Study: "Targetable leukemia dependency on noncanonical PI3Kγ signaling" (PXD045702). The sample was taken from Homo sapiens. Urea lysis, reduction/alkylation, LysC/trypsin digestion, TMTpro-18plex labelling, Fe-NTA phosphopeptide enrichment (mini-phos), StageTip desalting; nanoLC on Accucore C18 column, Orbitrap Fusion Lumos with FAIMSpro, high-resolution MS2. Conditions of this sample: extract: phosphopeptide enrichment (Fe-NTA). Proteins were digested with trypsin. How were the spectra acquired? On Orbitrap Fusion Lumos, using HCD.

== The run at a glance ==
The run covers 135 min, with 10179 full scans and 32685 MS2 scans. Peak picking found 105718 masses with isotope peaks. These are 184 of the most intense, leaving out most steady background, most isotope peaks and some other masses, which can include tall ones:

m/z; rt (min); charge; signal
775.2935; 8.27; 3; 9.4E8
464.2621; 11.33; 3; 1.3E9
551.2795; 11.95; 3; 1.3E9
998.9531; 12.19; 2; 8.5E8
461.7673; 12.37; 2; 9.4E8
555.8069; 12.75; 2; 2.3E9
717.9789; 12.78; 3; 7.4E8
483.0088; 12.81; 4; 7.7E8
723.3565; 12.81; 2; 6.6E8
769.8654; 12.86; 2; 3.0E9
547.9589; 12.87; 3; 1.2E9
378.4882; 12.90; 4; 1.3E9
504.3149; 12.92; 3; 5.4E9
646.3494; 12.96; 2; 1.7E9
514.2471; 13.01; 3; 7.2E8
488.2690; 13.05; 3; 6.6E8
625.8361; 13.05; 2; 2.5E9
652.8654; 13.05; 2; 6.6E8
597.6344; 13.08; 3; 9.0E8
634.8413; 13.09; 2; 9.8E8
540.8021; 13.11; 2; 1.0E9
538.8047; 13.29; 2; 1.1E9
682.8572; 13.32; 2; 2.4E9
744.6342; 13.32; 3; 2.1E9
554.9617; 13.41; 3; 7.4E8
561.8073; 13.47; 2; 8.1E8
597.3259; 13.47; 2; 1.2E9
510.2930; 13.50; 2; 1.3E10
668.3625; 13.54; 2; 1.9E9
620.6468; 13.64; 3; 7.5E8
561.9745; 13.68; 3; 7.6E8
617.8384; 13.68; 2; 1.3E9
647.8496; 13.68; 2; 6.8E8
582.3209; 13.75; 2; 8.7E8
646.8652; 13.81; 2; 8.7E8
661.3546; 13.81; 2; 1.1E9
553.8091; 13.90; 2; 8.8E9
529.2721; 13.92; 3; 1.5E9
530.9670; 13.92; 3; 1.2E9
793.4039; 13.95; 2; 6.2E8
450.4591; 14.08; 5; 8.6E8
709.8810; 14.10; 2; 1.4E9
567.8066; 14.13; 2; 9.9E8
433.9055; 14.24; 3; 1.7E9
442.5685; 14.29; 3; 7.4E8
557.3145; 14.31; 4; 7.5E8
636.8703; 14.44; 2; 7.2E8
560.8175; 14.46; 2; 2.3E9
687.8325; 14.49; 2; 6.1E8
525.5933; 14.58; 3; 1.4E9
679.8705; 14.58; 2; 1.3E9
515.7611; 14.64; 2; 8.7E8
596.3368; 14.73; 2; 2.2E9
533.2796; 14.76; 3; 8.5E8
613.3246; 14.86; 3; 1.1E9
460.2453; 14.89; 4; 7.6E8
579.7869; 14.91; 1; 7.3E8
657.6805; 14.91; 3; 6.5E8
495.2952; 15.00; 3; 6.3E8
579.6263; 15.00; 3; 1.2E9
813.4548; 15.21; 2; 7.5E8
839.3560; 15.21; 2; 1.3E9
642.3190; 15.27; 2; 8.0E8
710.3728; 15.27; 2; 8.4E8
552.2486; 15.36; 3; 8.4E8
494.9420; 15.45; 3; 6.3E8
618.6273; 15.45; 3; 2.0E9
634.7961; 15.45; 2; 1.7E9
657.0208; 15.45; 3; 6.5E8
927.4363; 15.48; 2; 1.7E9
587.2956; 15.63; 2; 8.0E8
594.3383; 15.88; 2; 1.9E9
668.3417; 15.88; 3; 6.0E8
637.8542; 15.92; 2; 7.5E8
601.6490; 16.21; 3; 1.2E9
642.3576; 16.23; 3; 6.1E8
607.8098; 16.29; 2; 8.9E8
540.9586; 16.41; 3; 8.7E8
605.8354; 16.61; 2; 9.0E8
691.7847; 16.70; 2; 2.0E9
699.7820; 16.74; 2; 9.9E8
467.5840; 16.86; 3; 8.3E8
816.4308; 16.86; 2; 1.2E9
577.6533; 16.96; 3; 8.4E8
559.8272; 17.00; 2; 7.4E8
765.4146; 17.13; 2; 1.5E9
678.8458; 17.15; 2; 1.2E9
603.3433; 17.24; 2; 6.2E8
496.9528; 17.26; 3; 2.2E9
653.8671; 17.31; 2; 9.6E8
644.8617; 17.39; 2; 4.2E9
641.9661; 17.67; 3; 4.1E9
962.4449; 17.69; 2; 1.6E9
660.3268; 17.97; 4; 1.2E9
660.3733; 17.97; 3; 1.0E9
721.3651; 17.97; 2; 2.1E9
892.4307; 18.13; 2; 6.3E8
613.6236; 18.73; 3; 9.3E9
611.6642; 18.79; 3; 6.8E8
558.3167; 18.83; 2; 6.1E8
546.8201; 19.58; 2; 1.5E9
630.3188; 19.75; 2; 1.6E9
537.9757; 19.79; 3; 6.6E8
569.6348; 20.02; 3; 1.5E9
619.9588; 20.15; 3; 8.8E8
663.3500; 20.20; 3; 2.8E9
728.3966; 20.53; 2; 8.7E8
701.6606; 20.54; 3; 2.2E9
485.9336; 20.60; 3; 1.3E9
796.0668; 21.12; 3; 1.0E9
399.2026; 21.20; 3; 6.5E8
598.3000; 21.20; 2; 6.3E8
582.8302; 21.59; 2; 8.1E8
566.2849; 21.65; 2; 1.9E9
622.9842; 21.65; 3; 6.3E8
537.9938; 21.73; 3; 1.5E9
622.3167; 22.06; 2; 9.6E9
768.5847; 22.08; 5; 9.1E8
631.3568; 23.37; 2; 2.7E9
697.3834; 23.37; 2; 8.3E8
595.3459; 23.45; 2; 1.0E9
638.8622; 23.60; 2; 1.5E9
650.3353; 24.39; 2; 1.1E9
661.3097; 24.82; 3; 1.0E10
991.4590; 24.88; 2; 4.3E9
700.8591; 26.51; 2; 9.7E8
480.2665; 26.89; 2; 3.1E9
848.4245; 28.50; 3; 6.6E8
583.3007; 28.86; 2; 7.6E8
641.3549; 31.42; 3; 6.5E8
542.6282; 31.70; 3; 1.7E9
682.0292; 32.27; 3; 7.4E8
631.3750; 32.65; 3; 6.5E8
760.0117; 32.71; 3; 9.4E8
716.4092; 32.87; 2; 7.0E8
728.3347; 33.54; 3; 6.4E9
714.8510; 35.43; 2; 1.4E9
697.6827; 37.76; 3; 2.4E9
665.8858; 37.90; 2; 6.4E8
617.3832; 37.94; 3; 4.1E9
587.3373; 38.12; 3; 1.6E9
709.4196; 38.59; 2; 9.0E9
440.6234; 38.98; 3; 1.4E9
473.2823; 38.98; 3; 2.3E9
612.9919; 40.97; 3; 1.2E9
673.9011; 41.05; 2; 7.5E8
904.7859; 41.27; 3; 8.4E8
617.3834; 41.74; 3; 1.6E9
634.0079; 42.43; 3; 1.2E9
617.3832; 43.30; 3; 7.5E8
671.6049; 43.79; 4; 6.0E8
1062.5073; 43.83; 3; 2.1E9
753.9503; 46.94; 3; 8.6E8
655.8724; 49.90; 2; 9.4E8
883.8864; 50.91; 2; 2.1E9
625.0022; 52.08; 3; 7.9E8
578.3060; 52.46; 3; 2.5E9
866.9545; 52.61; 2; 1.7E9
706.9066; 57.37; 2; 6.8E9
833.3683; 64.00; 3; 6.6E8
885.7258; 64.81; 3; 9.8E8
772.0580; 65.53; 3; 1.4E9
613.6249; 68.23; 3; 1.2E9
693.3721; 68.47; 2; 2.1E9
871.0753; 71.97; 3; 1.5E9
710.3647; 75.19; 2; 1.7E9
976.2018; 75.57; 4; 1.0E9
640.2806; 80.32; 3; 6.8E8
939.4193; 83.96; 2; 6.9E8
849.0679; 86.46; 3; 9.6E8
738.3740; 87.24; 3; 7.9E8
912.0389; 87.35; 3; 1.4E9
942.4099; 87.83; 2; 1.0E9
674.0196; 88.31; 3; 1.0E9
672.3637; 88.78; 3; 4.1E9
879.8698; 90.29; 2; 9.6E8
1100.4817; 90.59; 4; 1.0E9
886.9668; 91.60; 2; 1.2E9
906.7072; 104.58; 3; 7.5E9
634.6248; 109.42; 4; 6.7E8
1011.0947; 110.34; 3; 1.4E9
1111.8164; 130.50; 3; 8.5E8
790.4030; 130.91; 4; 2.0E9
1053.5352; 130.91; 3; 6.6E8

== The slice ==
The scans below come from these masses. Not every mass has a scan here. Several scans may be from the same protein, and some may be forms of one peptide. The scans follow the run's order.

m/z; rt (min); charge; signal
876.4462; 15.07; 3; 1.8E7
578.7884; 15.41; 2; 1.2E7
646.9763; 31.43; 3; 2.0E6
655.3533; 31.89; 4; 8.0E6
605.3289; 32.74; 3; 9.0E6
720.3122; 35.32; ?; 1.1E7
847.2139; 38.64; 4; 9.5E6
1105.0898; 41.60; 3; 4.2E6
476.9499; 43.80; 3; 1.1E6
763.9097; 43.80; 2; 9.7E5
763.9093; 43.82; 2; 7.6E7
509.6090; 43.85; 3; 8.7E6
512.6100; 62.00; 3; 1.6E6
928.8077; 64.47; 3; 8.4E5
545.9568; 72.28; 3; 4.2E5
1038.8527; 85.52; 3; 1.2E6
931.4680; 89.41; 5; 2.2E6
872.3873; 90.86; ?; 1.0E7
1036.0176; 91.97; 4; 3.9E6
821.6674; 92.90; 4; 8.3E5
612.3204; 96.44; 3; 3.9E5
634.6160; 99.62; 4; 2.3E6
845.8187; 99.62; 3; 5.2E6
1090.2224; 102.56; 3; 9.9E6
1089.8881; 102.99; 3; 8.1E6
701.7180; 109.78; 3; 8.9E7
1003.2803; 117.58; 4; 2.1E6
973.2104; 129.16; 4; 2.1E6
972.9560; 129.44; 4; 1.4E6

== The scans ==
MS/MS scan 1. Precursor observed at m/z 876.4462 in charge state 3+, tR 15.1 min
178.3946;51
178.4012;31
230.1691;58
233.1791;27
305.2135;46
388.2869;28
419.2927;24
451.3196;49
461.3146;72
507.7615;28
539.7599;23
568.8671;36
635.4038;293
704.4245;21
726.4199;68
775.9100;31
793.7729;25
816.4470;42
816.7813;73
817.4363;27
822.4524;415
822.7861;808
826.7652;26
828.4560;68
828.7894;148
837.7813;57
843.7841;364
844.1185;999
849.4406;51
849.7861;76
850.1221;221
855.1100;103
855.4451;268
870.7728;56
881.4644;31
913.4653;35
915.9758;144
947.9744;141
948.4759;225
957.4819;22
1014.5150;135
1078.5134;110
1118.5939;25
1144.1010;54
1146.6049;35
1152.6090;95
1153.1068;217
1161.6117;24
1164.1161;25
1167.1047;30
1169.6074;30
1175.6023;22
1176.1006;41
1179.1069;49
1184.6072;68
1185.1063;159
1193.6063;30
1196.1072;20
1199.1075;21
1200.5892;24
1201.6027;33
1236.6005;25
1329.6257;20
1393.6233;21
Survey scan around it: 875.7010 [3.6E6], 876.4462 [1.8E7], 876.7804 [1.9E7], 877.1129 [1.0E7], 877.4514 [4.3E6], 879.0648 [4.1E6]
Ranked matches:
1. [+304.2071]-RPM[+15.9949]EEDGEEK[+304.2071]S[+79.9663]PSK[+304.2071] (90%)
Marked peaks: 451.32 y1 | 635.40 y3 | 461.31 b1 | 1078.51 b6 | 539.76 b6^2+ | 1393.62 b9 | 913.47 b10^2+ | 704.42 y4-98 | 568.87 y5-98^2+ | 726.42 y8-98^2+ | 1014.52 b6-64 | 1329.63 b9-64 | 947.97 b11-98^2+ | 843.78 parent-98^3+ | 855.11 parent-64^3+ | 870.77 parent-17^3+ | 305.21 intact tag | 844.12 parent-98^3+ isotope | 855.45 parent-64^3+ isotope | 948.48 b11-98^2+ isotope

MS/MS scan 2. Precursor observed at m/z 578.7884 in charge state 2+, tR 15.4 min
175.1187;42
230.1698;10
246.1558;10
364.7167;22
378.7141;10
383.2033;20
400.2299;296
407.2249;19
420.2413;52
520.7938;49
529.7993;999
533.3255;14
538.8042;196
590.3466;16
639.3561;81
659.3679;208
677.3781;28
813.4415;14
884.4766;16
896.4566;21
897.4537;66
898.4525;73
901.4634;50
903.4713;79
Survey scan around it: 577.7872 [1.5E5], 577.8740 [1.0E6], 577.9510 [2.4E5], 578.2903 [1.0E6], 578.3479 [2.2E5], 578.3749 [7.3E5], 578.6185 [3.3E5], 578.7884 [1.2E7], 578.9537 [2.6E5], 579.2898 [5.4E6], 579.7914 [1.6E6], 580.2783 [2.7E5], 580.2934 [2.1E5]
Ranked matches:
1. [+304.2071]-DLGS[+79.9663]PGAR (99%)
Marked peaks: 175.12 y1 | 246.16 y2 | 400.23 y4 | 420.24 b1 | 533.33 b2 | 590.35 b3 | 383.20 y4-17 | 639.36 y7-98 | 659.37 b4-98 | 813.44 b6-98 | 884.48 b7-98 | 529.80 parent-98^2+

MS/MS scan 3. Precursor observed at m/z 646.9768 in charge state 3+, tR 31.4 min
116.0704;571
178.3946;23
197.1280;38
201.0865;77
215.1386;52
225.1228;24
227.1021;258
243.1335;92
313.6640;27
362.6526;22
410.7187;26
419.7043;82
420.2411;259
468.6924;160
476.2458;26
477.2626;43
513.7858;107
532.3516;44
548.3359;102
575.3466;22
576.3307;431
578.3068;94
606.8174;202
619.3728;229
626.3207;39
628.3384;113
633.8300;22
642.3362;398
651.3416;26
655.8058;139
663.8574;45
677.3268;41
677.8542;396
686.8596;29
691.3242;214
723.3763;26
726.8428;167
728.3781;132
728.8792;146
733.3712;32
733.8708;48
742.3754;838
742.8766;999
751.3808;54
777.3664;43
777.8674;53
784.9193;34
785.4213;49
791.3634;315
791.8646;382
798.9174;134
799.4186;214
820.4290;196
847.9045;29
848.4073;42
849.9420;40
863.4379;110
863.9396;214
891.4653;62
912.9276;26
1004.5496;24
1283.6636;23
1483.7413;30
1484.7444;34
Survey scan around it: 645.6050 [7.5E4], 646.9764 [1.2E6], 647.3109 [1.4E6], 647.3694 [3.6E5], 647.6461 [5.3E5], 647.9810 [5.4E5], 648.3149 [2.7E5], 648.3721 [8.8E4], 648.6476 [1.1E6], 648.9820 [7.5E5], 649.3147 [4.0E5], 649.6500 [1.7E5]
Ranked matches:
1. [+304.2071]-ARPEAAGS[+79.9663]EGAAELEP (99%)
Marked peaks: 116.07 y1 | 532.35 b2 | 655.81 b10^2+ | 691.32 b11^2+ | 726.84 b12^2+ | 791.36 b13^2+ | 847.90 b14^2+ | 227.10 y2-18 | 513.79 b8-98^2+ | 578.31 b9-98^2+ | 606.82 b10-98^2+ | 1283.66 b11-98 | 642.34 b11-98^2+ | 677.85 b12-98^2+ | 1483.74 b13-98 | 742.38 b13-98^2+ | 798.92 b14-98^2+ | 863.44 b15-98^2+ | 201.09 internal EA | 215.14 internal EL-28 | 225.12 internal EL-18 | 243.13 internal EL | 742.88 b13-98^2+ isotope | 791.86 b13^2+ isotope | 799.42 b14-98^2+ isotope | 848.41 b14^2+ isotope | 863.94 b15-98^2+ isotope | 1484.74 b13-98 isotope

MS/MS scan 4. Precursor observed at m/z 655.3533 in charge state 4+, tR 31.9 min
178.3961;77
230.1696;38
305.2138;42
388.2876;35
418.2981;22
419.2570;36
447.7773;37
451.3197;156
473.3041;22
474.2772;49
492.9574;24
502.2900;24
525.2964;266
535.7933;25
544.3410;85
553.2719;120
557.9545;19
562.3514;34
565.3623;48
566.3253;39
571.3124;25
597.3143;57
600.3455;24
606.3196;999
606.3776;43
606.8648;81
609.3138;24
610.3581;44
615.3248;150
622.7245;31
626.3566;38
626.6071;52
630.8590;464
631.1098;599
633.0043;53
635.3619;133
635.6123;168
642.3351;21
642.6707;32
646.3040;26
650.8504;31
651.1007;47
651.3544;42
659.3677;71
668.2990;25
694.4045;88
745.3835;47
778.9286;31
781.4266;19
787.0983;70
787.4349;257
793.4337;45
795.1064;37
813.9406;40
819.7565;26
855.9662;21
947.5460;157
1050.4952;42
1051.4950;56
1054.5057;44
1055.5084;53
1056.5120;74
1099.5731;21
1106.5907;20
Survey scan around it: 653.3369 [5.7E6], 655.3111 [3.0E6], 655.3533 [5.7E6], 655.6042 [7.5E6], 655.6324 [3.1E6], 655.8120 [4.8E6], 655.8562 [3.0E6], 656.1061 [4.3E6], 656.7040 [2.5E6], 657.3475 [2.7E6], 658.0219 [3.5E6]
Ranked matches:
1. [+304.2071]-PAAPPRPLDRES[+79.9663]PGVENK[+304.2071] (99%)
Marked peaks: 451.32 y1 | 565.36 y2 | 694.40 y3 | 947.55 y6 | 474.28 y6^2+ | 473.30 b2 | 544.34 b3 | 447.78 b6^2+ | 610.36 b9^2+ | 502.29 b11^3+ | 557.95 b12^3+ | 609.31 b14^3+ | 642.34 b15^3+ | 651.35 y9-98^2+ | 813.94 y12-98^2+ | 787.43 b12-98^2+ | 630.86 parent-98^4+ | 650.85 parent-18^4+ | 651.10 parent-17^4+ | 305.21 intact tag | 631.11 parent-98^4+ isotope | 642.67 b15^3+ isotope

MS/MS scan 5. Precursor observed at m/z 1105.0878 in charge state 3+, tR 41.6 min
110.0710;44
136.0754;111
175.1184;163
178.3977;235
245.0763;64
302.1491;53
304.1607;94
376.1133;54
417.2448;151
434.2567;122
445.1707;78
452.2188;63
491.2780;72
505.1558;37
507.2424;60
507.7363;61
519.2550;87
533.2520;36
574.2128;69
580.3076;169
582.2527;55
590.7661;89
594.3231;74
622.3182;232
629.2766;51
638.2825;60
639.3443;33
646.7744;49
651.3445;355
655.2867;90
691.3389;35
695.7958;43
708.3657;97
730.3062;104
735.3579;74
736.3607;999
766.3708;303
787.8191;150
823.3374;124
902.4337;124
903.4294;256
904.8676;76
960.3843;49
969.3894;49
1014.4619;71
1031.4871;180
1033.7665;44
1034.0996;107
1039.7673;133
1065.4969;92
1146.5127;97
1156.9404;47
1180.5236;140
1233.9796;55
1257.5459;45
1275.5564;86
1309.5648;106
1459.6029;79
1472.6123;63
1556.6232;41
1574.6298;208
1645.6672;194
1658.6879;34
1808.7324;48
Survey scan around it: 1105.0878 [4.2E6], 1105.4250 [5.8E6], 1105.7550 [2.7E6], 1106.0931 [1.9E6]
Ranked matches:
1. [+304.2071]-EGMNPS[+79.9663]YDEYADS[+79.9663]DEDQHDAYLER (99%)
Marked peaks: 175.12 y1 | 304.16 y2 | 417.24 y3 | 580.31 y4 | 651.34 y5 | 766.37 y6 | 903.43 y7 | 452.22 y7^2+ | 1031.49 y8 | 1146.51 y9 | 1275.56 y10 | 638.28 y10^2+ | 695.80 y11^2+ | 434.26 b1 | 491.28 b2 | 622.32 b3 | 736.36 b4 | 1014.46 y8-17 | 507.24 y8-18^2+ | 507.74 y8-17^2+ | 1257.55 y10-18 | 629.28 y10-18^2+ | 1459.60 y12-98 | 730.31 y12-98^2+ | 1574.63 y13-98 | 787.82 y13-98^2+ | 1645.67 y14-98 | 823.34 y14-98^2+ | 1808.73 y15-98 | 904.87 y15-98^2+ | 969.39 y16-98^2+ | 902.43 b6-98 | 1065.50 b7-98 | 1180.52 b8-98 | 1309.56 b9-98 | 1658.69 b12-98 | 594.32 a3 | 708.37 a4 | 245.08 internal DE | 110.07 immonium H | 136.08 immonium Y

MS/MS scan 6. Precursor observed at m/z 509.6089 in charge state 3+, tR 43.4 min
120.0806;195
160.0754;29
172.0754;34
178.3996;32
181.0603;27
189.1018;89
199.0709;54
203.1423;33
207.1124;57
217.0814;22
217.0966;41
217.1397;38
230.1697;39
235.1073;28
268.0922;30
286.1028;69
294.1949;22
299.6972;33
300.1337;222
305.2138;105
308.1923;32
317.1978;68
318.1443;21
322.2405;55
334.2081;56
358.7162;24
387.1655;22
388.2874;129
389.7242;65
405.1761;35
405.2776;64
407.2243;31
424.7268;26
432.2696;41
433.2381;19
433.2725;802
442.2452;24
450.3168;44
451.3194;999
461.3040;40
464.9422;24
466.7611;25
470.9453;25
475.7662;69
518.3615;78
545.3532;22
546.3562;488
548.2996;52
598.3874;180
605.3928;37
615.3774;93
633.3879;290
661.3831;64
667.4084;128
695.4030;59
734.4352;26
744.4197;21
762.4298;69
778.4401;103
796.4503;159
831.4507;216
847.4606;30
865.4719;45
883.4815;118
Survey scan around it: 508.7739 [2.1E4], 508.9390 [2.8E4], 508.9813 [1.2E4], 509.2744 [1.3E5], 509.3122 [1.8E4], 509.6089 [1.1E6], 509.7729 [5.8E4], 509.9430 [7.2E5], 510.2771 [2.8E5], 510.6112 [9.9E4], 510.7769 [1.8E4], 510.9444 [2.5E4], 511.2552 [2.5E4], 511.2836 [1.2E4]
Ranked matches:
1. [+304.2071]-QLSES[+79.9663]FK[+304.2071] (99%)
Marked peaks: 451.32 y1 | 598.39 y2 | 299.70 y2^2+ | 433.27 b1 | 546.36 b2 | 633.39 b3 | 762.43 b4 | 667.41 y3-98 | 334.21 y3-98^2+ | 796.45 y4-98 | 883.48 y5-98 | 442.25 y5-98^2+ | 615.38 b3-18 | 744.42 b4-18 | 831.45 b5-98 | 405.28 a1 | 518.36 a2 | 605.39 a3 | 734.44 a4 | 199.07 internal SE-18 | 217.08 internal SE | 120.08 immonium F | 305.21 intact tag

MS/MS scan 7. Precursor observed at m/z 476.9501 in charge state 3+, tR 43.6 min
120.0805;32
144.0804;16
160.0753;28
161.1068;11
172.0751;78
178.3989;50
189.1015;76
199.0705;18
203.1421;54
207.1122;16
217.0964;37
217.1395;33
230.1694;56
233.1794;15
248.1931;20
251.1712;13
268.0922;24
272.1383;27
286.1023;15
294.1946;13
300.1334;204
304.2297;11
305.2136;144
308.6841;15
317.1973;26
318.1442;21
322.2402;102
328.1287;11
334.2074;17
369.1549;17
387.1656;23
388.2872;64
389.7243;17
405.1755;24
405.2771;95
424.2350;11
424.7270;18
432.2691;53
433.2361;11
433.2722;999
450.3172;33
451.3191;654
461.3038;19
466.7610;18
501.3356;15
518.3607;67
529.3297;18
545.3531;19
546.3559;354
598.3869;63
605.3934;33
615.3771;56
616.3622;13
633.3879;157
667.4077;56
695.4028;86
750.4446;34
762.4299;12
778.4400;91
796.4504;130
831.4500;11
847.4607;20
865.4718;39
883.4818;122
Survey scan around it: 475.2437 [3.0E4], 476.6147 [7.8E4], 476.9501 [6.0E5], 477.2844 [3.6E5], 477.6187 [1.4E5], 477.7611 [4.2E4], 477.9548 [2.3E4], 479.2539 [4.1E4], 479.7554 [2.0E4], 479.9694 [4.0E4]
Against scan 6, this peptide measures about 97.98 Da lighter. Shared peaks include scan 6's b1, b2, b3, b4, y1 and y2.
Ranked matches:
1. [+304.2071]-QLSES[-18.0106]FK[+304.2071] (90%)
Marked peaks: 451.32 y1 | 598.39 y2 | 667.41 y3 | 334.21 y3^2+ | 796.45 y4 | 883.48 y5 | 433.27 b1 | 546.36 b2 | 633.39 b3 | 762.43 b4 | 831.45 b5 | 778.44 y4-18 | 389.72 y4-18^2+ | 865.47 y5-18 | 433.24 y5-18^2+ | 529.33 b2-17 | 615.38 b3-18 | 616.36 b3-17 | 405.28 a1 | 518.36 a2 | 605.39 a3 | 189.10 internal S[-18.0106]F-28 | 199.07 internal ES[-18.0106] | 217.10 internal S[-18.0106]F | 268.09 internal SES[-18.0106]-18 | 286.10 internal SES[-18.0106] | 120.08 immonium F | 305.21 intact tag

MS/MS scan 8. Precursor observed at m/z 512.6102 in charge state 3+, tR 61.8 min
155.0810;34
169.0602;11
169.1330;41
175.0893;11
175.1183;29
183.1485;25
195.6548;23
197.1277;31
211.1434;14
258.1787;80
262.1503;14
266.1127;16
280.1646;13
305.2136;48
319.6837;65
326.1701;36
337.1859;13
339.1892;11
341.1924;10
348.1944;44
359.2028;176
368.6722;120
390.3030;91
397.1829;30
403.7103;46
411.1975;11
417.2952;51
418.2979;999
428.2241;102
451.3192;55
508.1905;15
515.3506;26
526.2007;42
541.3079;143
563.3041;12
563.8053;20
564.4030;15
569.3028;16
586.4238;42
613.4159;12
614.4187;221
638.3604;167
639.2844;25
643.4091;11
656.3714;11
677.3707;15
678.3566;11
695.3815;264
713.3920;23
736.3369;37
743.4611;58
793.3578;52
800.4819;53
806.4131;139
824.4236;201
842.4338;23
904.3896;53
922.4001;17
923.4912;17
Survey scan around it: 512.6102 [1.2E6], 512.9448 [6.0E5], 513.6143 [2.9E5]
Ranked matches:
1. [+304.2071]-IPVEGPLS[+79.9663]PSR (99%)
Marked peaks: 175.12 y1 | 262.15 y2 | 359.20 y3 | 526.20 y4 | 639.28 y5 | 736.34 y6 | 368.67 y6^2+ | 793.36 y7 | 397.18 y7^2+ | 922.40 y8 | 418.30 b1 | 515.35 b2 | 614.42 b3 | 743.46 b4 | 800.48 b5 | 341.19 y3-18 | 428.22 y4-98 | 508.19 y4-18 | 541.31 y5-98 | 638.36 y6-98 | 319.68 y6-98^2+ | 695.38 y7-98 | 348.19 y7-98^2+ | 824.42 y8-98 | 904.39 y8-18 | 923.49 y9-98 | 390.30 a1 | 586.42 a3 | 155.08 internal GP | 169.13 internal PV-28 | 183.15 internal PL-28 | 197.13 internal PV | 211.14 internal PL | 326.17 internal PVE | 305.21 intact tag

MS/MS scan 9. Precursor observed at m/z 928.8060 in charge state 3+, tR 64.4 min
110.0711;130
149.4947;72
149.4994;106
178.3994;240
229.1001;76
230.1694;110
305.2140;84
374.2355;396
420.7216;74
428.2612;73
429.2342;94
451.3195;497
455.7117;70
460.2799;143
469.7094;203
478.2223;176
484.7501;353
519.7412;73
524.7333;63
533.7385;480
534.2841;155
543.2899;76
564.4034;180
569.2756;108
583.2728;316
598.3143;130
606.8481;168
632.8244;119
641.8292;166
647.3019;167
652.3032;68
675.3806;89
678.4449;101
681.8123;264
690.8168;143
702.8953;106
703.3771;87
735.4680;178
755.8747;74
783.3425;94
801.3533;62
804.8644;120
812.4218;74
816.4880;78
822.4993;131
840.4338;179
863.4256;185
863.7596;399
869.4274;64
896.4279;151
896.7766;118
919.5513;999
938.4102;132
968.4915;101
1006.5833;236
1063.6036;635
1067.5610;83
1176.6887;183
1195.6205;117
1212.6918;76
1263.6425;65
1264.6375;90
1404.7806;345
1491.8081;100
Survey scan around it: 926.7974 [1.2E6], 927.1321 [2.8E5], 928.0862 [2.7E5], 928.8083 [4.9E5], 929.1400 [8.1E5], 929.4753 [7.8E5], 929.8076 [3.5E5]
Ranked matches:
1. [+304.2071]-S[+79.9663]PTMHQVQSPMLGSPSGNLK[+304.2071] (99%)
Marked peaks: 451.32 y1 | 564.40 y2 | 678.44 y3 | 735.47 y4 | 822.50 y5 | 919.55 y6 | 460.28 y6^2+ | 1006.58 y7 | 1063.60 y8 | 1176.69 y9 | 1404.78 y11 | 702.90 y11^2+ | 1491.81 y12 | 801.35 b4 | 938.41 b5 | 469.71 b5^2+ | 533.74 b6^2+ | 583.27 b7^2+ | 647.30 b8^2+ | 690.82 b9^2+ | 804.86 b11^2+ | 652.30 b3-18 | 703.38 b4-98 | 783.34 b4-18 | 840.43 b5-98 | 420.72 b5-98^2+ | 968.49 b6-98 | 484.75 b6-98^2+ | 524.73 b6-18^2+ | 1067.56 b7-98 | 534.28 b7-98^2+ | 1195.62 b8-98 | 598.31 b8-98^2+ | 641.83 b9-98^2+ | 681.81 b9-18^2+ | 755.87 b11-98^2+ | 812.42 b12-98^2+ | 229.10 internal PM | 110.07 immonium H | 305.21 intact tag

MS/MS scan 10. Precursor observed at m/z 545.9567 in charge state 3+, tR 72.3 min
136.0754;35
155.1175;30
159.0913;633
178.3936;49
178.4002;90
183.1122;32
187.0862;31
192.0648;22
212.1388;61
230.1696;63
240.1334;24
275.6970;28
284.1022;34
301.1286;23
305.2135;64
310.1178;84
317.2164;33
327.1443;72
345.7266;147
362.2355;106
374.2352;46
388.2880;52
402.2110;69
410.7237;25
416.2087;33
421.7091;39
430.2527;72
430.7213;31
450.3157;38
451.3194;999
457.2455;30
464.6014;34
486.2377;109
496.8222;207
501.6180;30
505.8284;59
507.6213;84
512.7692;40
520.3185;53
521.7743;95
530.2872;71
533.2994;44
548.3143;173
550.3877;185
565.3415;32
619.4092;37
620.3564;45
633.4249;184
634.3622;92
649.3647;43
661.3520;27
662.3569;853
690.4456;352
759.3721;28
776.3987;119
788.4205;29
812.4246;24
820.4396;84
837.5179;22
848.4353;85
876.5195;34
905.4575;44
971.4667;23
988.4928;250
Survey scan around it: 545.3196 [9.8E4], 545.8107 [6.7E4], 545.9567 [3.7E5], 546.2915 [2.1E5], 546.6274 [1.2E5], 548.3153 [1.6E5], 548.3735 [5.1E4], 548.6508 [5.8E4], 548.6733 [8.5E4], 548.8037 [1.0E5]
Ranked matches:
1. [+304.2071]-GWNWGT[+79.9663]VK[+304.2071] (99%)
Marked peaks: 451.32 y1 | 550.39 y2 | 275.70 y2^2+ | 788.42 y4 | 362.24 b1 | 548.31 b2 | 662.36 b3 | 848.44 b4 | 905.46 b5 | 633.42 y3-98 | 317.22 y3-98^2+ | 690.45 y4-98 | 345.73 y4-98^2+ | 876.52 y5-98 | 988.49 b6-98 | 520.32 a2 | 634.36 a3 | 820.44 a4 | 301.13 internal WN | 159.09 immonium W | 305.21 intact tag

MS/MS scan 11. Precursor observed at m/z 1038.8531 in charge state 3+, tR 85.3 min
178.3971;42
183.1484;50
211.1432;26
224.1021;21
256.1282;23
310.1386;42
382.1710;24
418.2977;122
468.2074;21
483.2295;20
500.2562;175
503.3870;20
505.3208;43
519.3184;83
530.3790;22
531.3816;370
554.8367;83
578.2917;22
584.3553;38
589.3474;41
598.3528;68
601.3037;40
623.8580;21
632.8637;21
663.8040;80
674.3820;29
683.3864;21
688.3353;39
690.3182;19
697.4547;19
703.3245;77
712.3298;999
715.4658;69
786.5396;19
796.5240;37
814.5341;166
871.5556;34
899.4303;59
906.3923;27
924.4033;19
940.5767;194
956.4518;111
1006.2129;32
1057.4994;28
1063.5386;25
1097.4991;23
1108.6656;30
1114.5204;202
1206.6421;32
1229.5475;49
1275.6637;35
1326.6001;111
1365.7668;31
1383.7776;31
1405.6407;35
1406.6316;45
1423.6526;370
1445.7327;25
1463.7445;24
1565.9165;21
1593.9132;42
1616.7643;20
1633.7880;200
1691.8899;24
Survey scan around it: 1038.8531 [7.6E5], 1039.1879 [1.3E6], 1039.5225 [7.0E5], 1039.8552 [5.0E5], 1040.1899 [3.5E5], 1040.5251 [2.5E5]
Ranked matches:
1. [+304.2071]-LIPSVGS[+79.9663]PASSTPLPPDGTGPNSTPNNR (99%)
Marked peaks: 500.26 y4 | 601.30 y5 | 688.34 y6 | 899.43 y8 | 956.45 y9 | 1057.50 y10 | 1114.52 y11 | 1229.55 y12 | 1326.60 y13 | 663.80 y13^2+ | 1423.65 y14 | 712.33 y14^2+ | 1633.79 y16 | 418.30 b1 | 531.38 b2 | 715.47 b4 | 814.53 b5 | 871.56 b6 | 1206.64 b9 | 1691.89 b14 | 483.23 y4-17 | 1097.50 y11-17 | 1405.64 y14-18 | 1406.63 y14-17 | 703.32 y14-18^2+ | 1616.76 y16-17 | 697.45 b4-18 | 796.52 b5-18 | 940.58 b7-98 | 1108.67 b9-98 | 1275.66 b10-18 | 1383.78 b12-98 | 1463.74 b12-18 | 1593.91 b14-98 | 503.39 a2 | 786.54 a5 | 183.15 internal IP-28 | 211.14 internal IP | 256.13 internal PAS | 310.14 internal PPD | 468.21 internal PPDGT

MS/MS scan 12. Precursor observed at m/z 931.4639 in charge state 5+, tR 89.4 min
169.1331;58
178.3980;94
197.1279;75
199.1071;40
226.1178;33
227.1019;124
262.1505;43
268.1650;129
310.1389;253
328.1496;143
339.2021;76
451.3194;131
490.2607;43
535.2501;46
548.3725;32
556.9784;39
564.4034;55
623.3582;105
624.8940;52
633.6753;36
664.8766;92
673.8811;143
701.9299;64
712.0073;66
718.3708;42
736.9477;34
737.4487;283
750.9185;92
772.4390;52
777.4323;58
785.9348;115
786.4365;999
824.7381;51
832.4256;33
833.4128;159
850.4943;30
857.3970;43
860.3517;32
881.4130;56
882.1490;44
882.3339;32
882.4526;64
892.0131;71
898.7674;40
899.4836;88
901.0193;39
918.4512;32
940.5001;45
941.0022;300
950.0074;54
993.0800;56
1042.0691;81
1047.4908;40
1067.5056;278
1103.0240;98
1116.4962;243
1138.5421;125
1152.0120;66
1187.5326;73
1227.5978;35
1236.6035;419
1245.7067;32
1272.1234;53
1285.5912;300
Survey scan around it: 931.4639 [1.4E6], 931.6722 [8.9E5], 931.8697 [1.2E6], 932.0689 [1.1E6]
Ranked matches:
1. [+304.2071]-K[+304.2071]LT[+79.9663]VDTPGAPETLAPVAAPEEDK[+304.2071]DS[+79.9663]EAEVEVESR at M+1 (95%)
Marked peaks: 262.15 y2 | 490.26 y4 | 718.37 y6 | 918.45 y8 | 1047.49 y9 | 881.41 y12^2+ | 1116.50 y16^2+ | 1152.01 y17^2+ | 1187.53 y18^2+ | 1285.59 y20^2+ | 857.40 y20^3+ | 1245.71 b5 | 623.36 b5^2+ | 673.88 b6^2+ | 750.92 b8^2+ | 786.44 b9^2+ | 899.48 b11^2+ | 950.01 b12^2+ | 1042.07 b14^2+ | 832.43 y12-98^2+ | 1067.51 y16-98^2+ | 1103.02 y17-98^2+ | 1138.54 y18-98^2+ | 1236.60 y20-98^2+ | 1272.12 y21-98^2+ | 624.89 b6-98^2+ | 664.88 b6-18^2+ | 701.93 b8-98^2+ | 737.45 b9-98^2+ | 777.43 b9-18^2+ | 850.49 b11-98^2+ | 901.02 b12-98^2+ | 941.00 b12-18^2+ | 993.08 b14-98^2+ | 169.13 internal PV-28 | 197.13 internal PV | 199.11 internal TP | 226.12 internal PGA | 227.10 internal PE | 268.17 internal APV | 310.14 internal PET-18 | 328.15 internal PET | 339.20 internal APVA

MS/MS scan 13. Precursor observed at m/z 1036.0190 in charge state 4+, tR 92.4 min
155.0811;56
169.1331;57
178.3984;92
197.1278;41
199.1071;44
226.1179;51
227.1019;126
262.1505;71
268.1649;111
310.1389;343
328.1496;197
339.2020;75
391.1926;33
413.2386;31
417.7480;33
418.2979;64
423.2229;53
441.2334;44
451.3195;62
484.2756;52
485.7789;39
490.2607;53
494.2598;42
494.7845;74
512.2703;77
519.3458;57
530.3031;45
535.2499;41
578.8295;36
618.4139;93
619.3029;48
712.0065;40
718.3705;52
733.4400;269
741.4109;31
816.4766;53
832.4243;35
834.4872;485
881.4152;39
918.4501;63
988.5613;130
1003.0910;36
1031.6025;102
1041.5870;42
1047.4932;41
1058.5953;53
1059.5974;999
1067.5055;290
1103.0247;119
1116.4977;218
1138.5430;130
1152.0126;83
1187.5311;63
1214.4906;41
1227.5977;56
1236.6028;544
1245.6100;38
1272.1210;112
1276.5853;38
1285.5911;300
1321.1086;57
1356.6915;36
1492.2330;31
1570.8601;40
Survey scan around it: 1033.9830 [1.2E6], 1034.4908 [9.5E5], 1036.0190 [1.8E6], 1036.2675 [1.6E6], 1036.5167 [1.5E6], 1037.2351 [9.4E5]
Ranked matches:
1. [+304.2071]-LTVDTPGAPETLAPVAAPEEDK[+304.2071]DS[+79.9663]EAEVEVESR at M+1 (99%)
Marked peaks: 262.15 y2 | 391.19 y3 | 490.26 y4 | 619.30 y5 | 718.37 y6 | 918.45 y8 | 1047.49 y9 | 1214.49 y10 | 881.42 y12^2+ | 1116.50 y16^2+ | 1152.01 y17^2+ | 1187.53 y18^2+ | 1285.59 y20^2+ | 1321.11 y21^2+ | 418.30 b1 | 519.35 b2 | 618.41 b3 | 733.44 b4 | 834.49 b5 | 988.56 b7 | 1059.60 b8 | 1570.86 b13 | 832.42 y12-98^2+ | 1067.51 y16-98^2+ | 1103.02 y17-98^2+ | 1138.54 y18-98^2+ | 1236.60 y20-98^2+ | 1276.59 y20-18^2+ | 1272.12 y21-98^2+ | 1492.23 y25-98^2+ | 816.48 b5-18 | 1041.59 b8-18 | 1031.60 a8 | 155.08 internal PG | 169.13 internal PV-28 | 197.13 internal PV | 199.11 internal TP | 226.12 internal PGA | 227.10 internal PE | 268.16 internal APV | 310.14 internal PET-18 | 328.15 internal PET | 339.20 internal APVA | 441.23 internal PETL | 512.27 internal PETLA

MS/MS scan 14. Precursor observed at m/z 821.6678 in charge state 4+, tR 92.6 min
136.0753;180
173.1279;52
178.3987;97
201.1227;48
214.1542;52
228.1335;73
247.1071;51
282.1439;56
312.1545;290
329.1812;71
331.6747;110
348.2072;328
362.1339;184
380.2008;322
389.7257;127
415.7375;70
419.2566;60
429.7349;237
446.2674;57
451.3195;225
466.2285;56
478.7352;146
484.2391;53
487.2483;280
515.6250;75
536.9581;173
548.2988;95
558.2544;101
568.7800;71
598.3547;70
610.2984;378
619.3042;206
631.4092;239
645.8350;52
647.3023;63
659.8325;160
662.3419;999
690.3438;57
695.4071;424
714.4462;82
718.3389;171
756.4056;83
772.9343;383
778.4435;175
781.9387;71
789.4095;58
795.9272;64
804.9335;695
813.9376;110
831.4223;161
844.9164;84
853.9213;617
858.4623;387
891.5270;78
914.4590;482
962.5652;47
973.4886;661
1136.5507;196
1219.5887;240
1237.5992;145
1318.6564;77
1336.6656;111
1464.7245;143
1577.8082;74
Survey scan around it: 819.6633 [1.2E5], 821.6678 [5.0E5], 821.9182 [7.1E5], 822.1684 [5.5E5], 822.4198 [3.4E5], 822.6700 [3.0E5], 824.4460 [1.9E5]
Ranked matches:
1. [+304.2071]-NENPVDYTVQIPPSTTYAIT[+79.9663]PM[+15.9949]K[+304.2071] (99%)
Marked peaks: 451.32 y1 | 598.35 y2 | 695.41 y3 | 348.21 y3^2+ | 853.92 y12^2+ | 419.26 b1 | 548.30 b2 | 662.34 b3 | 858.46 b5 | 973.49 b6 | 1136.55 b7 | 1237.60 b8 | 1336.67 b9 | 1464.72 b10 | 1577.81 b11 | 631.41 y3-64 | 778.44 y4-98 | 389.73 y4-98^2+ | 891.53 y5-98 | 446.27 y5-98^2+ | 962.57 y6-98 | 756.41 y11-98^2+ | 804.93 y12-98^2+ | 844.92 y12-18^2+ | 1219.59 b8-18 | 1318.66 b9-18 | 173.13 internal TV-28 | 201.12 internal TV | 228.13 internal VQ | 282.14 internal PPS | 312.15 internal PVD | 329.18 internal TVQ | 484.24 internal PPSTT | 647.30 internal PPSTTY | 136.08 immonium Y

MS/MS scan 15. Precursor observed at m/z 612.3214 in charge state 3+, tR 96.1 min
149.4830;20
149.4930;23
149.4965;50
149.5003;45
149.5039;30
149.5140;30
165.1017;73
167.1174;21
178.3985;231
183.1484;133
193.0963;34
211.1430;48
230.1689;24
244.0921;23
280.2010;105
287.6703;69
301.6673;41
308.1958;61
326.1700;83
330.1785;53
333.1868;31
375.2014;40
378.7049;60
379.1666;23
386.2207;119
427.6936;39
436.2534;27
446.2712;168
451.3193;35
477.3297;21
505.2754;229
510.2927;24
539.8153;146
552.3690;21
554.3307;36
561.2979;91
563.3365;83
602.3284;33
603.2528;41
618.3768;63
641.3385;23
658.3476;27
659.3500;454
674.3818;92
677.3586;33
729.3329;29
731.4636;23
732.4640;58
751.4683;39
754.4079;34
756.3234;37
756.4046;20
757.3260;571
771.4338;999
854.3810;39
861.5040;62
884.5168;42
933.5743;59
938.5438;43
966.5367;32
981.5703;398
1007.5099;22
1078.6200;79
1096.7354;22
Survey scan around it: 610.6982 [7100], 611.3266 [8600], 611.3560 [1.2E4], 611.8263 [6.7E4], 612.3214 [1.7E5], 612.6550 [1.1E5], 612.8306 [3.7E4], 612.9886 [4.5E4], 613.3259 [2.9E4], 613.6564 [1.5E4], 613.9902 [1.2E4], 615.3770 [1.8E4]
Ranked matches:
1. [+304.2071]-MS[+79.9663]PGPPIPLDIASR (99%)
Marked peaks: 333.19 y3 | 446.27 y4 | 561.30 y5 | 674.38 y6 | 771.43 y7 | 386.22 y7^2+ | 884.52 y8 | 981.57 y9 | 1078.62 y10 | 539.82 y10^2+ | 436.25 b1 | 603.25 b2 | 757.33 b4 | 854.38 b5 | 754.41 y7-17 | 505.28 b2-98 | 602.33 b3-98 | 659.35 b4-98 | 756.40 b5-98 | 966.54 b7-98 | 729.33 a4 | 183.15 internal PI-28 | 211.14 internal PI | 308.20 internal PPI | 326.17 internal PLD | 510.29 internal PLDIA

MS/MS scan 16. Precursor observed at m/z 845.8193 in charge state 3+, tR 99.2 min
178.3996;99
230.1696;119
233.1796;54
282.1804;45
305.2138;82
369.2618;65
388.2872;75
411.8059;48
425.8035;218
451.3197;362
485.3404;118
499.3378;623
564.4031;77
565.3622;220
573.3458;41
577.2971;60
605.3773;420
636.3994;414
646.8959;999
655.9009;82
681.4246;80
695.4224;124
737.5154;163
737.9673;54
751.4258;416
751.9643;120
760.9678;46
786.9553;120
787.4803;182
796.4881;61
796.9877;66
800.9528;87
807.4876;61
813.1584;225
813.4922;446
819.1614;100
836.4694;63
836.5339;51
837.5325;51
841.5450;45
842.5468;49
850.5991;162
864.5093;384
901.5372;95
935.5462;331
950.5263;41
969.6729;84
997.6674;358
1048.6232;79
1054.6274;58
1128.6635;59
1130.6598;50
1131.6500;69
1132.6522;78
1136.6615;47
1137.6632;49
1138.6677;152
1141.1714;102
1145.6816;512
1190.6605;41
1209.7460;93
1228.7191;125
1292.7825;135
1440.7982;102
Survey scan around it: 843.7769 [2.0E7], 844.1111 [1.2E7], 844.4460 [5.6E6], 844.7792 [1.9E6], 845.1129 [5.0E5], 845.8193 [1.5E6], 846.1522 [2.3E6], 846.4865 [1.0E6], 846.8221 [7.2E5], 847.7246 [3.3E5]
Ranked matches:
1. [+304.2071]-K[+304.2071]LFPDT[+79.9663]PLALDANK[+304.2071] (99%)
Marked peaks: 451.32 y1 | 565.36 y2 | 636.40 y3 | 751.43 y4 | 864.51 y5 | 935.55 y6 | 1048.62 y7 | 1145.68 y8 | 573.35 y8^2+ | 737.52 b1 | 369.26 b1^2+ | 850.60 b2 | 425.80 b2^2+ | 997.67 b3 | 499.34 b3^2+ | 1209.75 b5 | 605.38 b5^2+ | 800.95 b8^2+ | 836.47 b9^2+ | 950.53 b11^2+ | 1128.66 y8-17 | 1228.72 y9-98 | 1440.80 y11-98 | 1292.78 b6-98 | 646.90 b6-98^2+ | 695.42 b7-98^2+ | 751.96 b8-98^2+ | 787.48 b9-98^2+ | 901.54 b11-98^2+ | 969.67 a3 | 813.16 parent-98^3+ | 282.18 internal PLA | 305.21 intact tag | 813.49 parent-98^3+ isotope

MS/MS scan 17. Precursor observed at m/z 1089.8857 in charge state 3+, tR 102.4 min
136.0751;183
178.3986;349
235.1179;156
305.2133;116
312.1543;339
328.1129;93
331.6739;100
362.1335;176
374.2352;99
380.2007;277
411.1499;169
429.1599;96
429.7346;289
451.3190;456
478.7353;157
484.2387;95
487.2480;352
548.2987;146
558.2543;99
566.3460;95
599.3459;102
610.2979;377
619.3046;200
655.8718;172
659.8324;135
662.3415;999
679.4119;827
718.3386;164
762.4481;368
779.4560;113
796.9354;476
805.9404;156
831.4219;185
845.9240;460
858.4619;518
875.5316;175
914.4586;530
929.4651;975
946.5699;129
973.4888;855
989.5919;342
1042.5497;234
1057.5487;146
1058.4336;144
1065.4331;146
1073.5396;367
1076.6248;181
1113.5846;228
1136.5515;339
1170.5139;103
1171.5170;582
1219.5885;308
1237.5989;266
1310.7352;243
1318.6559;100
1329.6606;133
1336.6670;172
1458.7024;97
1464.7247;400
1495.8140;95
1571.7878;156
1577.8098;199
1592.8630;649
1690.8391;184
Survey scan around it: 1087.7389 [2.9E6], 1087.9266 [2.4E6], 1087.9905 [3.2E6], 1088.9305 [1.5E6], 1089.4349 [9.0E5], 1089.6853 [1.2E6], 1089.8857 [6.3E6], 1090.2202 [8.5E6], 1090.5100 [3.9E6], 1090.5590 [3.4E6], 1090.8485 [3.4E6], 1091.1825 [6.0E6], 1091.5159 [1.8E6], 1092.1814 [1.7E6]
Compared with scan 14, this peptide measures about 16.01 Da lighter. Recurring here: that scan's b5, b6, b7, b8, b9, b10, b11 and y1. Moved by the same mass, divided by the ion's charge: that scan's y3 to 679.41, y12^2+ to 845.92.
Ranked matches:
1. [+304.2071]-NENPVDYTVQIPPSTTYAIT[+79.9663]PMK[+304.2071] (99%)
Marked peaks: 451.32 y1 | 679.41 y3 | 1690.84 y12 | 845.92 y12^2+ | 548.30 b2 | 662.34 b3 | 858.46 b5 | 973.49 b6 | 1136.55 b7 | 1237.60 b8 | 1336.67 b9 | 1464.72 b10 | 1577.81 b11 | 762.45 y4-98 | 875.53 y5-98 | 946.57 y6-98 | 1495.81 y11-98 | 1592.86 y12-98 | 796.94 y12-98^2+ | 1057.55 y16-18^2+ | 1219.59 b8-18 | 1318.66 b9-18 | 312.15 internal PVD | 484.24 internal PPSTT | 136.08 immonium Y | 305.21 intact tag

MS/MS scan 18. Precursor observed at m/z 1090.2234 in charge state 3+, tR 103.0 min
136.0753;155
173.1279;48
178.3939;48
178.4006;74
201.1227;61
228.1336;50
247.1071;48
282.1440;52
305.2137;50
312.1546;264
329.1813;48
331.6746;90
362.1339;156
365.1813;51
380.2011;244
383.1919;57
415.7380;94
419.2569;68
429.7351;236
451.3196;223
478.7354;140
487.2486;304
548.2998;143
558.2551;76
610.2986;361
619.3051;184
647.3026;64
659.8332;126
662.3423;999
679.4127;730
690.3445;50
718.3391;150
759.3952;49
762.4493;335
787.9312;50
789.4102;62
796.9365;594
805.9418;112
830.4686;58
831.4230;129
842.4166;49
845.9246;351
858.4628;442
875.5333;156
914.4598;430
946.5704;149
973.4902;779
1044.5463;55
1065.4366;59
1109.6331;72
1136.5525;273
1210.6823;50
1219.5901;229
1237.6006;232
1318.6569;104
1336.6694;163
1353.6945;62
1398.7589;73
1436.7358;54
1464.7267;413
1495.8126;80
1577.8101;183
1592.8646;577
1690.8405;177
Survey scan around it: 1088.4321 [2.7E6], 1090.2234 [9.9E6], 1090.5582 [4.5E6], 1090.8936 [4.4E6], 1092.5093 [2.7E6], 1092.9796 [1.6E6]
Ranked matches:
1. [+304.2071]-NENPVDYTVQIPPSTTYAIT[+79.9663]PMK[+304.2071] at M+1 (99%)
Marked peaks: 451.32 y1 | 679.41 y3 | 1044.55 y6 | 1690.84 y12 | 845.92 y12^2+ | 419.26 b1 | 548.30 b2 | 662.34 b3 | 759.40 b4 | 858.46 b5 | 973.49 b6 | 1136.55 b7 | 1237.60 b8 | 1336.67 b9 | 1464.73 b10 | 1577.81 b11 | 762.45 y4-98 | 842.42 y4-18 | 875.53 y5-98 | 946.57 y6-98 | 1109.63 y7-98 | 1210.68 y8-98 | 1398.76 y10-98 | 1495.81 y11-98 | 1592.86 y12-98 | 796.94 y12-98^2+ | 1219.59 b8-18 | 1318.66 b9-18 | 830.47 a5 | 1436.74 a10 | 173.13 internal TV-28 | 201.12 internal TV | 228.13 internal VQ | 282.14 internal PPS | 312.15 internal PVD | 329.18 internal TVQ | 383.19 internal PPST | 647.30 internal PPSTTY | 136.08 immonium Y | 305.21 intact tag

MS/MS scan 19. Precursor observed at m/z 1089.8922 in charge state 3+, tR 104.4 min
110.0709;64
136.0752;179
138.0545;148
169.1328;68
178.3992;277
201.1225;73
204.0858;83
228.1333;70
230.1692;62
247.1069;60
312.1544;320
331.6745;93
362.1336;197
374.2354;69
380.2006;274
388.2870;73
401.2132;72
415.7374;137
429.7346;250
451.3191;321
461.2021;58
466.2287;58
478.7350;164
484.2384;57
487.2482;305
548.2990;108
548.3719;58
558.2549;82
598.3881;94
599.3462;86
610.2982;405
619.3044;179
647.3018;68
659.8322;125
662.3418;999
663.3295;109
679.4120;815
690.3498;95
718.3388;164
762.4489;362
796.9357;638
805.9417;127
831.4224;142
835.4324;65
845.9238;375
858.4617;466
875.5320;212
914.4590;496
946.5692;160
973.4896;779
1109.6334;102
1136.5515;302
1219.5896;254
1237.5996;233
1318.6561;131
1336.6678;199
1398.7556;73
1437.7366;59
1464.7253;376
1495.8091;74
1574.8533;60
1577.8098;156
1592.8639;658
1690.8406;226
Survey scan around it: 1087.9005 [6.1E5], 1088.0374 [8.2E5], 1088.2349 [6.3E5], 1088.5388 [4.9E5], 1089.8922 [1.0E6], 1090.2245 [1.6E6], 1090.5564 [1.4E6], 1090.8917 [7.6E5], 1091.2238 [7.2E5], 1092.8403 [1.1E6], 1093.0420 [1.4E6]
Same precursor as scan 17, but 2 min later. Shared peaks include scan 17's b8, b9, b10, b11, y1, y3, y12 and y12^2+.
Ranked matches:
1. [+304.2071]-NENPVDYTVQIPPSTTYAIT[+79.9663]PMK[+304.2071] (99%)
Marked peaks: 451.32 y1 | 679.41 y3 | 1690.84 y12 | 845.92 y12^2+ | 548.30 b2 | 662.34 b3 | 858.46 b5 | 973.49 b6 | 1136.55 b7 | 1237.60 b8 | 1336.67 b9 | 1464.73 b10 | 1577.81 b11 | 762.45 y4-98 | 875.53 y5-98 | 946.57 y6-98 | 1109.63 y7-98 | 1398.76 y10-98 | 1495.81 y11-98 | 1592.86 y12-98 | 796.94 y12-98^2+ | 1219.59 b8-18 | 1318.66 b9-18 | 201.12 internal TV | 228.13 internal VQ | 312.15 internal PVD | 484.24 internal PPSTT | 647.30 internal PPSTTY | 136.08 immonium Y

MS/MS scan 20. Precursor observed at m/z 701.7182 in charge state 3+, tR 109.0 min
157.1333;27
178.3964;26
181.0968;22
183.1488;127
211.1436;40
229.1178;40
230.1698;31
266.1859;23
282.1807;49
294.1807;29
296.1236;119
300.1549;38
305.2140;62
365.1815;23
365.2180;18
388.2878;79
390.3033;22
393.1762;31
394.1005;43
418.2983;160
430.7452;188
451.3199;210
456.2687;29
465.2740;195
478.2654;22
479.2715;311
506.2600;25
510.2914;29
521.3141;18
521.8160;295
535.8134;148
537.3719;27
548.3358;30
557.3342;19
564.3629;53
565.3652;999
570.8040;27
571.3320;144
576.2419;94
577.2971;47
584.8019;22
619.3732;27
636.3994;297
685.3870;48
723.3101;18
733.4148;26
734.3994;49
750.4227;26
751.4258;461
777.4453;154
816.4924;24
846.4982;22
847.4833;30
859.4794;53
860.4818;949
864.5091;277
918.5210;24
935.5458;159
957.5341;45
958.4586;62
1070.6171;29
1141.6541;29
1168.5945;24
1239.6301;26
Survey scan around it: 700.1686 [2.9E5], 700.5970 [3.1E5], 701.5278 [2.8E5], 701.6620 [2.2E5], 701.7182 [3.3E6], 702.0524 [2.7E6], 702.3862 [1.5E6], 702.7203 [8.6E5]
Relative to scan 16, the neutral mass is about 432.30 Da lighter. The peaks in common include that scan's y1, y3, y4, y5 and y6. Moved by the same mass: that scan's b2 to 418.30 (b1 here), b3 to 565.37 (b2 here), b5 to 777.45 (b4 here).
Ranked matches:
1. [+304.2071]-LFPDT[+79.9663]PLALDANK[+304.2071] (99%)
Marked peaks: 451.32 y1 | 636.40 y3 | 751.43 y4 | 864.51 y5 | 935.55 y6 | 418.30 b1 | 565.37 b2 | 777.45 b4 | 958.46 b5 | 1168.59 b7 | 1239.63 b8 | 548.34 y2-17 | 619.37 y3-17 | 733.41 y4-18 | 734.40 y4-17 | 846.50 y5-18 | 847.48 y5-17 | 918.52 y6-17 | 860.48 b5-98 | 957.53 b6-98 | 1070.62 b7-98 | 1141.65 b8-98 | 390.30 a1 | 537.37 a2 | 183.15 internal PL-28 | 211.14 internal PL | 229.12 internal LD | 282.18 internal PLA | 300.15 internal ALD | 394.10 internal PDT[+79.9663] | 510.29 internal PLALD | 305.21 intact tag

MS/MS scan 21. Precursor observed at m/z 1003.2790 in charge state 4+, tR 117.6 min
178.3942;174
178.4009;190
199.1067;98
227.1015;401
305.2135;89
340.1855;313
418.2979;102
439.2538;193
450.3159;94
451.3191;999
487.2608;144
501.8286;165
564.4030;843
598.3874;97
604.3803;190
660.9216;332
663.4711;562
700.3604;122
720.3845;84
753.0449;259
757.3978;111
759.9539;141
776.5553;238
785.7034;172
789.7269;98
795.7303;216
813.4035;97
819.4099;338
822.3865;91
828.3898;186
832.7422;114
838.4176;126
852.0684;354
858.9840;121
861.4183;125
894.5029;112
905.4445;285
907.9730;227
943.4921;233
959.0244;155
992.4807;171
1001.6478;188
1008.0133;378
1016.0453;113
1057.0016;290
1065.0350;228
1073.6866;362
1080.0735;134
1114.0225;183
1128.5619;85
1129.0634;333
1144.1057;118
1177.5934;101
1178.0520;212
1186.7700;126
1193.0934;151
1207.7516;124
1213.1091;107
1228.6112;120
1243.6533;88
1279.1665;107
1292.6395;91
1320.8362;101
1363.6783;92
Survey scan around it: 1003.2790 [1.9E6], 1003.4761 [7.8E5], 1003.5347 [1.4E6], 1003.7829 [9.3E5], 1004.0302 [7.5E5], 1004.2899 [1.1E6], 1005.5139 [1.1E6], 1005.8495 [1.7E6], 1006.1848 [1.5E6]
Ranked matches:
1. [+304.2071]-IK[+304.2071]EEVLS[+79.9663]ES[+79.9663]EAENQQAGAAALAPEIVIK[+304.2071] (99%)
Marked peaks: 451.32 y1 | 564.40 y2 | 663.47 y3 | 776.56 y4 | 501.83 y6^2+ | 1073.69 y7 | 1186.77 y8 | 418.30 b1 | 1207.75 b5 | 604.38 b5^2+ | 1320.84 b6 | 660.92 b6^2+ | 992.48 b11^2+ | 1057.00 b12^2+ | 1114.02 b13^2+ | 1178.05 b14^2+ | 759.95 b8-98^2+ | 907.97 b10-98^2+ | 943.49 b11-98^2+ | 1008.01 b12-98^2+ | 1065.04 b13-98^2+ | 1129.06 b14-98^2+ | 1193.09 b15-98^2+ | 1228.61 b16-98^2+ | 1292.64 b18-98^2+ | 1363.68 b20-98^2+ | 199.11 internal PE-28 | 227.10 internal PE | 340.19 internal PEI | 439.25 internal PEIV | 305.21 intact tag

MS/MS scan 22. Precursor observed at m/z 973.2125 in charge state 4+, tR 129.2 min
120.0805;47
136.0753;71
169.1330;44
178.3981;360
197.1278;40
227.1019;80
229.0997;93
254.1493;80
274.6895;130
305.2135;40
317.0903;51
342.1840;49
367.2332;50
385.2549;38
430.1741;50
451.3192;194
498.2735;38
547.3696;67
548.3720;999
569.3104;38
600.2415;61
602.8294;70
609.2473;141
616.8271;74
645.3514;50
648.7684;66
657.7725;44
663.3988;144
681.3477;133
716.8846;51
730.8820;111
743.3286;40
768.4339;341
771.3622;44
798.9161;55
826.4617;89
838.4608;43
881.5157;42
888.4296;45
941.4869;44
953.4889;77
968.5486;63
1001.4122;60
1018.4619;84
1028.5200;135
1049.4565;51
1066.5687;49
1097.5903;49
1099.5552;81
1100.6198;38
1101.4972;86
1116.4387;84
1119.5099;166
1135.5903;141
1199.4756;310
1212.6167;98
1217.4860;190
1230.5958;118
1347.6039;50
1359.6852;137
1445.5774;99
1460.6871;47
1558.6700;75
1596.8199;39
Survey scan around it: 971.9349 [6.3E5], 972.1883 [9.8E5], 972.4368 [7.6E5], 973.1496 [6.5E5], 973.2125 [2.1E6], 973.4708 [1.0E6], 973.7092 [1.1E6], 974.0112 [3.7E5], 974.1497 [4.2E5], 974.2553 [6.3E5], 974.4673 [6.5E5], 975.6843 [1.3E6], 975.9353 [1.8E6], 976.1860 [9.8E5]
Ranked matches:
1. [+304.2071]-S[+79.9663]VGDEEDTPMIC[+57.0215]SSIVSTPVGIMASDYDPK[+304.2071] at M+1 (99%)
Marked peaks: 451.32 y1 | 548.37 y2 | 274.69 y2^2+ | 663.40 y3 | 826.46 y4 | 941.49 y5 | 1028.52 y6 | 1099.56 y7 | 1230.60 y8 | 1596.82 y12 | 798.92 y12^2+ | 743.33 b4 | 1001.41 b6 | 1116.44 b7 | 1217.49 b8 | 1445.58 b10 | 1558.67 b11 | 645.35 b4-98 | 1018.46 b7-98 | 1119.51 b8-98 | 1199.48 b8-18 | 1347.60 b10-98 | 1460.69 b11-98 | 169.13 internal PV-28 | 197.13 internal PV | 229.10 internal PM | 254.15 internal PVG | 342.18 internal PMI | 367.23 internal PVGI | 498.27 internal PVGIM | 569.31 internal PVGIMA | 136.08 immonium Y | 305.21 intact tag

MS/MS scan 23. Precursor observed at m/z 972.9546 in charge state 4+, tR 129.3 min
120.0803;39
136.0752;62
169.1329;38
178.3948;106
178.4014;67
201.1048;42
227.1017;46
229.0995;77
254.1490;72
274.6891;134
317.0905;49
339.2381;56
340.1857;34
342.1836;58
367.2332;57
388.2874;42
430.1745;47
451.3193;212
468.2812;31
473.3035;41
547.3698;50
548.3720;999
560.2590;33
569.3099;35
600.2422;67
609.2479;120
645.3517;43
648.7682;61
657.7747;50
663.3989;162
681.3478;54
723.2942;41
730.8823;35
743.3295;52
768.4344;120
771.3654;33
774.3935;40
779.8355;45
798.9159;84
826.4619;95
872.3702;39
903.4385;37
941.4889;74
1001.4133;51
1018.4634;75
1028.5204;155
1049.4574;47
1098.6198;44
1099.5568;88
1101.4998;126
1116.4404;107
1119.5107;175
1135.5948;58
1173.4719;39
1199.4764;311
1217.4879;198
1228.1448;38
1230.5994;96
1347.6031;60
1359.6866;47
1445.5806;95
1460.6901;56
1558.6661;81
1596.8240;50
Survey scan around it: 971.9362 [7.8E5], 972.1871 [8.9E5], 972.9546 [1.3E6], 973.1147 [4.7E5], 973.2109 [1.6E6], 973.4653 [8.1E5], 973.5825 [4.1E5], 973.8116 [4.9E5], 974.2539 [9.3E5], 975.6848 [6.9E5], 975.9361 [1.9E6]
Ranked matches:
1. [+304.2071]-S[+79.9663]VGDEEDTPMIC[+57.0215]SSIVSTPVGIMASDYDPK[+304.2071] (99%)
Marked peaks: 451.32 y1 | 548.37 y2 | 274.69 y2^2+ | 663.40 y3 | 826.46 y4 | 941.49 y5 | 1028.52 y6 | 1099.56 y7 | 1230.60 y8 | 1596.82 y12 | 798.92 y12^2+ | 743.33 b4 | 872.37 b5 | 1001.41 b6 | 1116.44 b7 | 1217.49 b8 | 1445.58 b10 | 1558.67 b11 | 473.30 b2-98 | 645.35 b4-98 | 774.39 b5-98 | 903.44 b6-98 | 1018.46 b7-98 | 1119.51 b8-98 | 1199.48 b8-18 | 1347.60 b10-98 | 1460.69 b11-98 | 201.10 internal PM-28 | 229.10 internal PM | 254.15 internal PVG | 342.18 internal PMI | 367.23 internal PVGI | 569.31 internal PVGIMA | 136.08 immonium Y

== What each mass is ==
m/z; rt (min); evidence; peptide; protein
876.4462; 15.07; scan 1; [+304.2071]-RPM[+15.9949]EEDGEEK[+304.2071]S[+79.9663]PSK[+304.2071]; ILF3
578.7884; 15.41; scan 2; [+304.2071]-DLGS[+79.9663]PGAR; SKI
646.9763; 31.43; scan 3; [+304.2071]-ARPEAAGS[+79.9663]EGAAELEP; SKI
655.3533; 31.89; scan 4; [+304.2071]-PAAPPRPLDRES[+79.9663]PGVENK[+304.2071]; BCL9
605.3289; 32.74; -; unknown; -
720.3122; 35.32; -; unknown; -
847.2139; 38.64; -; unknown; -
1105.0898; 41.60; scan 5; [+304.2071]-EGMNPS[+79.9663]YDEYADS[+79.9663]DEDQHDAYLER; SSRP1
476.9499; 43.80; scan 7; [+304.2071]-QLSES[-18.0106]FK[+304.2071]; SSRP1
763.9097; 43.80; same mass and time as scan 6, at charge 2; [+304.2071]-QLSES[+79.9663]FK[+304.2071]; SSRP1
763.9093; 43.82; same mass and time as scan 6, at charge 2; [+304.2071]-QLSES[+79.9663]FK[+304.2071]; SSRP1
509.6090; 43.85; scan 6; [+304.2071]-QLSES[+79.9663]FK[+304.2071]; SSRP1
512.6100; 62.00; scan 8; [+304.2071]-IPVEGPLS[+79.9663]PSR; BCL9
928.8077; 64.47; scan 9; [+304.2071]-S[+79.9663]PTMHQVQSPMLGSPSGNLK[+304.2071]; BCL9
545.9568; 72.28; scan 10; [+304.2071]-GWNWGT[+79.9663]VK[+304.2071]; SSRP1
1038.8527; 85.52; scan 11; [+304.2071]-LIPSVGS[+79.9663]PASSTPLPPDGTGPNSTPNNR; BCL9
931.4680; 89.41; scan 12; [+304.2071]-K[+304.2071]LT[+79.9663]VDTPGAPETLAPVAAPEEDK[+304.2071]DS[+79.9663]EAEVEVESR at M+1; SKI
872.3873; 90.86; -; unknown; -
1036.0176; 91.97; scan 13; [+304.2071]-LTVDTPGAPETLAPVAAPEEDK[+304.2071]DS[+79.9663]EAEVEVESR at M+1; SKI
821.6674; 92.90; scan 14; [+304.2071]-NENPVDYTVQIPPSTTYAIT[+79.9663]PM[+15.9949]K[+304.2071]; ILF3
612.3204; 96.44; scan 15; [+304.2071]-MS[+79.9663]PGPPIPLDIASR; HIVEP2
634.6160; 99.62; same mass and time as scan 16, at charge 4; [+304.2071]-K[+304.2071]LFPDT[+79.9663]PLALDANK[+304.2071]; ILF3
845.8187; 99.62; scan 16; [+304.2071]-K[+304.2071]LFPDT[+79.9663]PLALDANK[+304.2071]; ILF3
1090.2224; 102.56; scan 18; [+304.2071]-NENPVDYTVQIPPSTTYAIT[+79.9663]PMK[+304.2071] at M+1; ILF3
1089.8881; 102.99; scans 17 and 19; [+304.2071]-NENPVDYTVQIPPSTTYAIT[+79.9663]PMK[+304.2071]; ILF3
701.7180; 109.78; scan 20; [+304.2071]-LFPDT[+79.9663]PLALDANK[+304.2071]; ILF3
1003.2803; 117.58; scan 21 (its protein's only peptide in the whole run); [+304.2071]-IK[+304.2071]EEVLS[+79.9663]ES[+79.9663]EAENQQAGAAALAPEIVIK[+304.2071]; ANAPC4 (rests on one peptide)
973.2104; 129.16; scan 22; [+304.2071]-S[+79.9663]VGDEEDTPMIC[+57.0215]SSIVSTPVGIMASDYDPK[+304.2071] at M+1; HIVEP2
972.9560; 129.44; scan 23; [+304.2071]-S[+79.9663]VGDEEDTPMIC[+57.0215]SSIVSTPVGIMASDYDPK[+304.2071]; HIVEP2

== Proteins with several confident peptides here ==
- Scans 1, 14, 16, 17, 18, 19 and 20: 4 peptides of Interleukin enhancer-binding factor 3 (ILF3, Q12906). These scans cover residues 349-385 and 587-600 of its 894 residues.
- Scans 2, 3, 12 and 13: 4 peptides of Ski oncogene (SKI, P12755). These scans cover residues 456-489, 512-519 and 713-728 of its 728 residues.
- Scans 4, 8, 9 and 11: 4 peptides of B-cell CLL/lymphoma 9 protein (BCL9, O00512). These scans cover residues 267-312, 680-690 and 865-884 of its 1426 residues.
- Scans 5, 6, 7 and 10: 3 peptides of FACT complex subunit SSRP1 (SSRP1, Q08945). These scans cover residues 106-113, 432-455 and 655-661 of its 709 residues.
- Scans 15, 22 and 23: 2 peptides of Transcription factor HIVEP2 (HIVEP2, P31629). These scans cover residues 295-308 and 702-731 of its 2446 residues.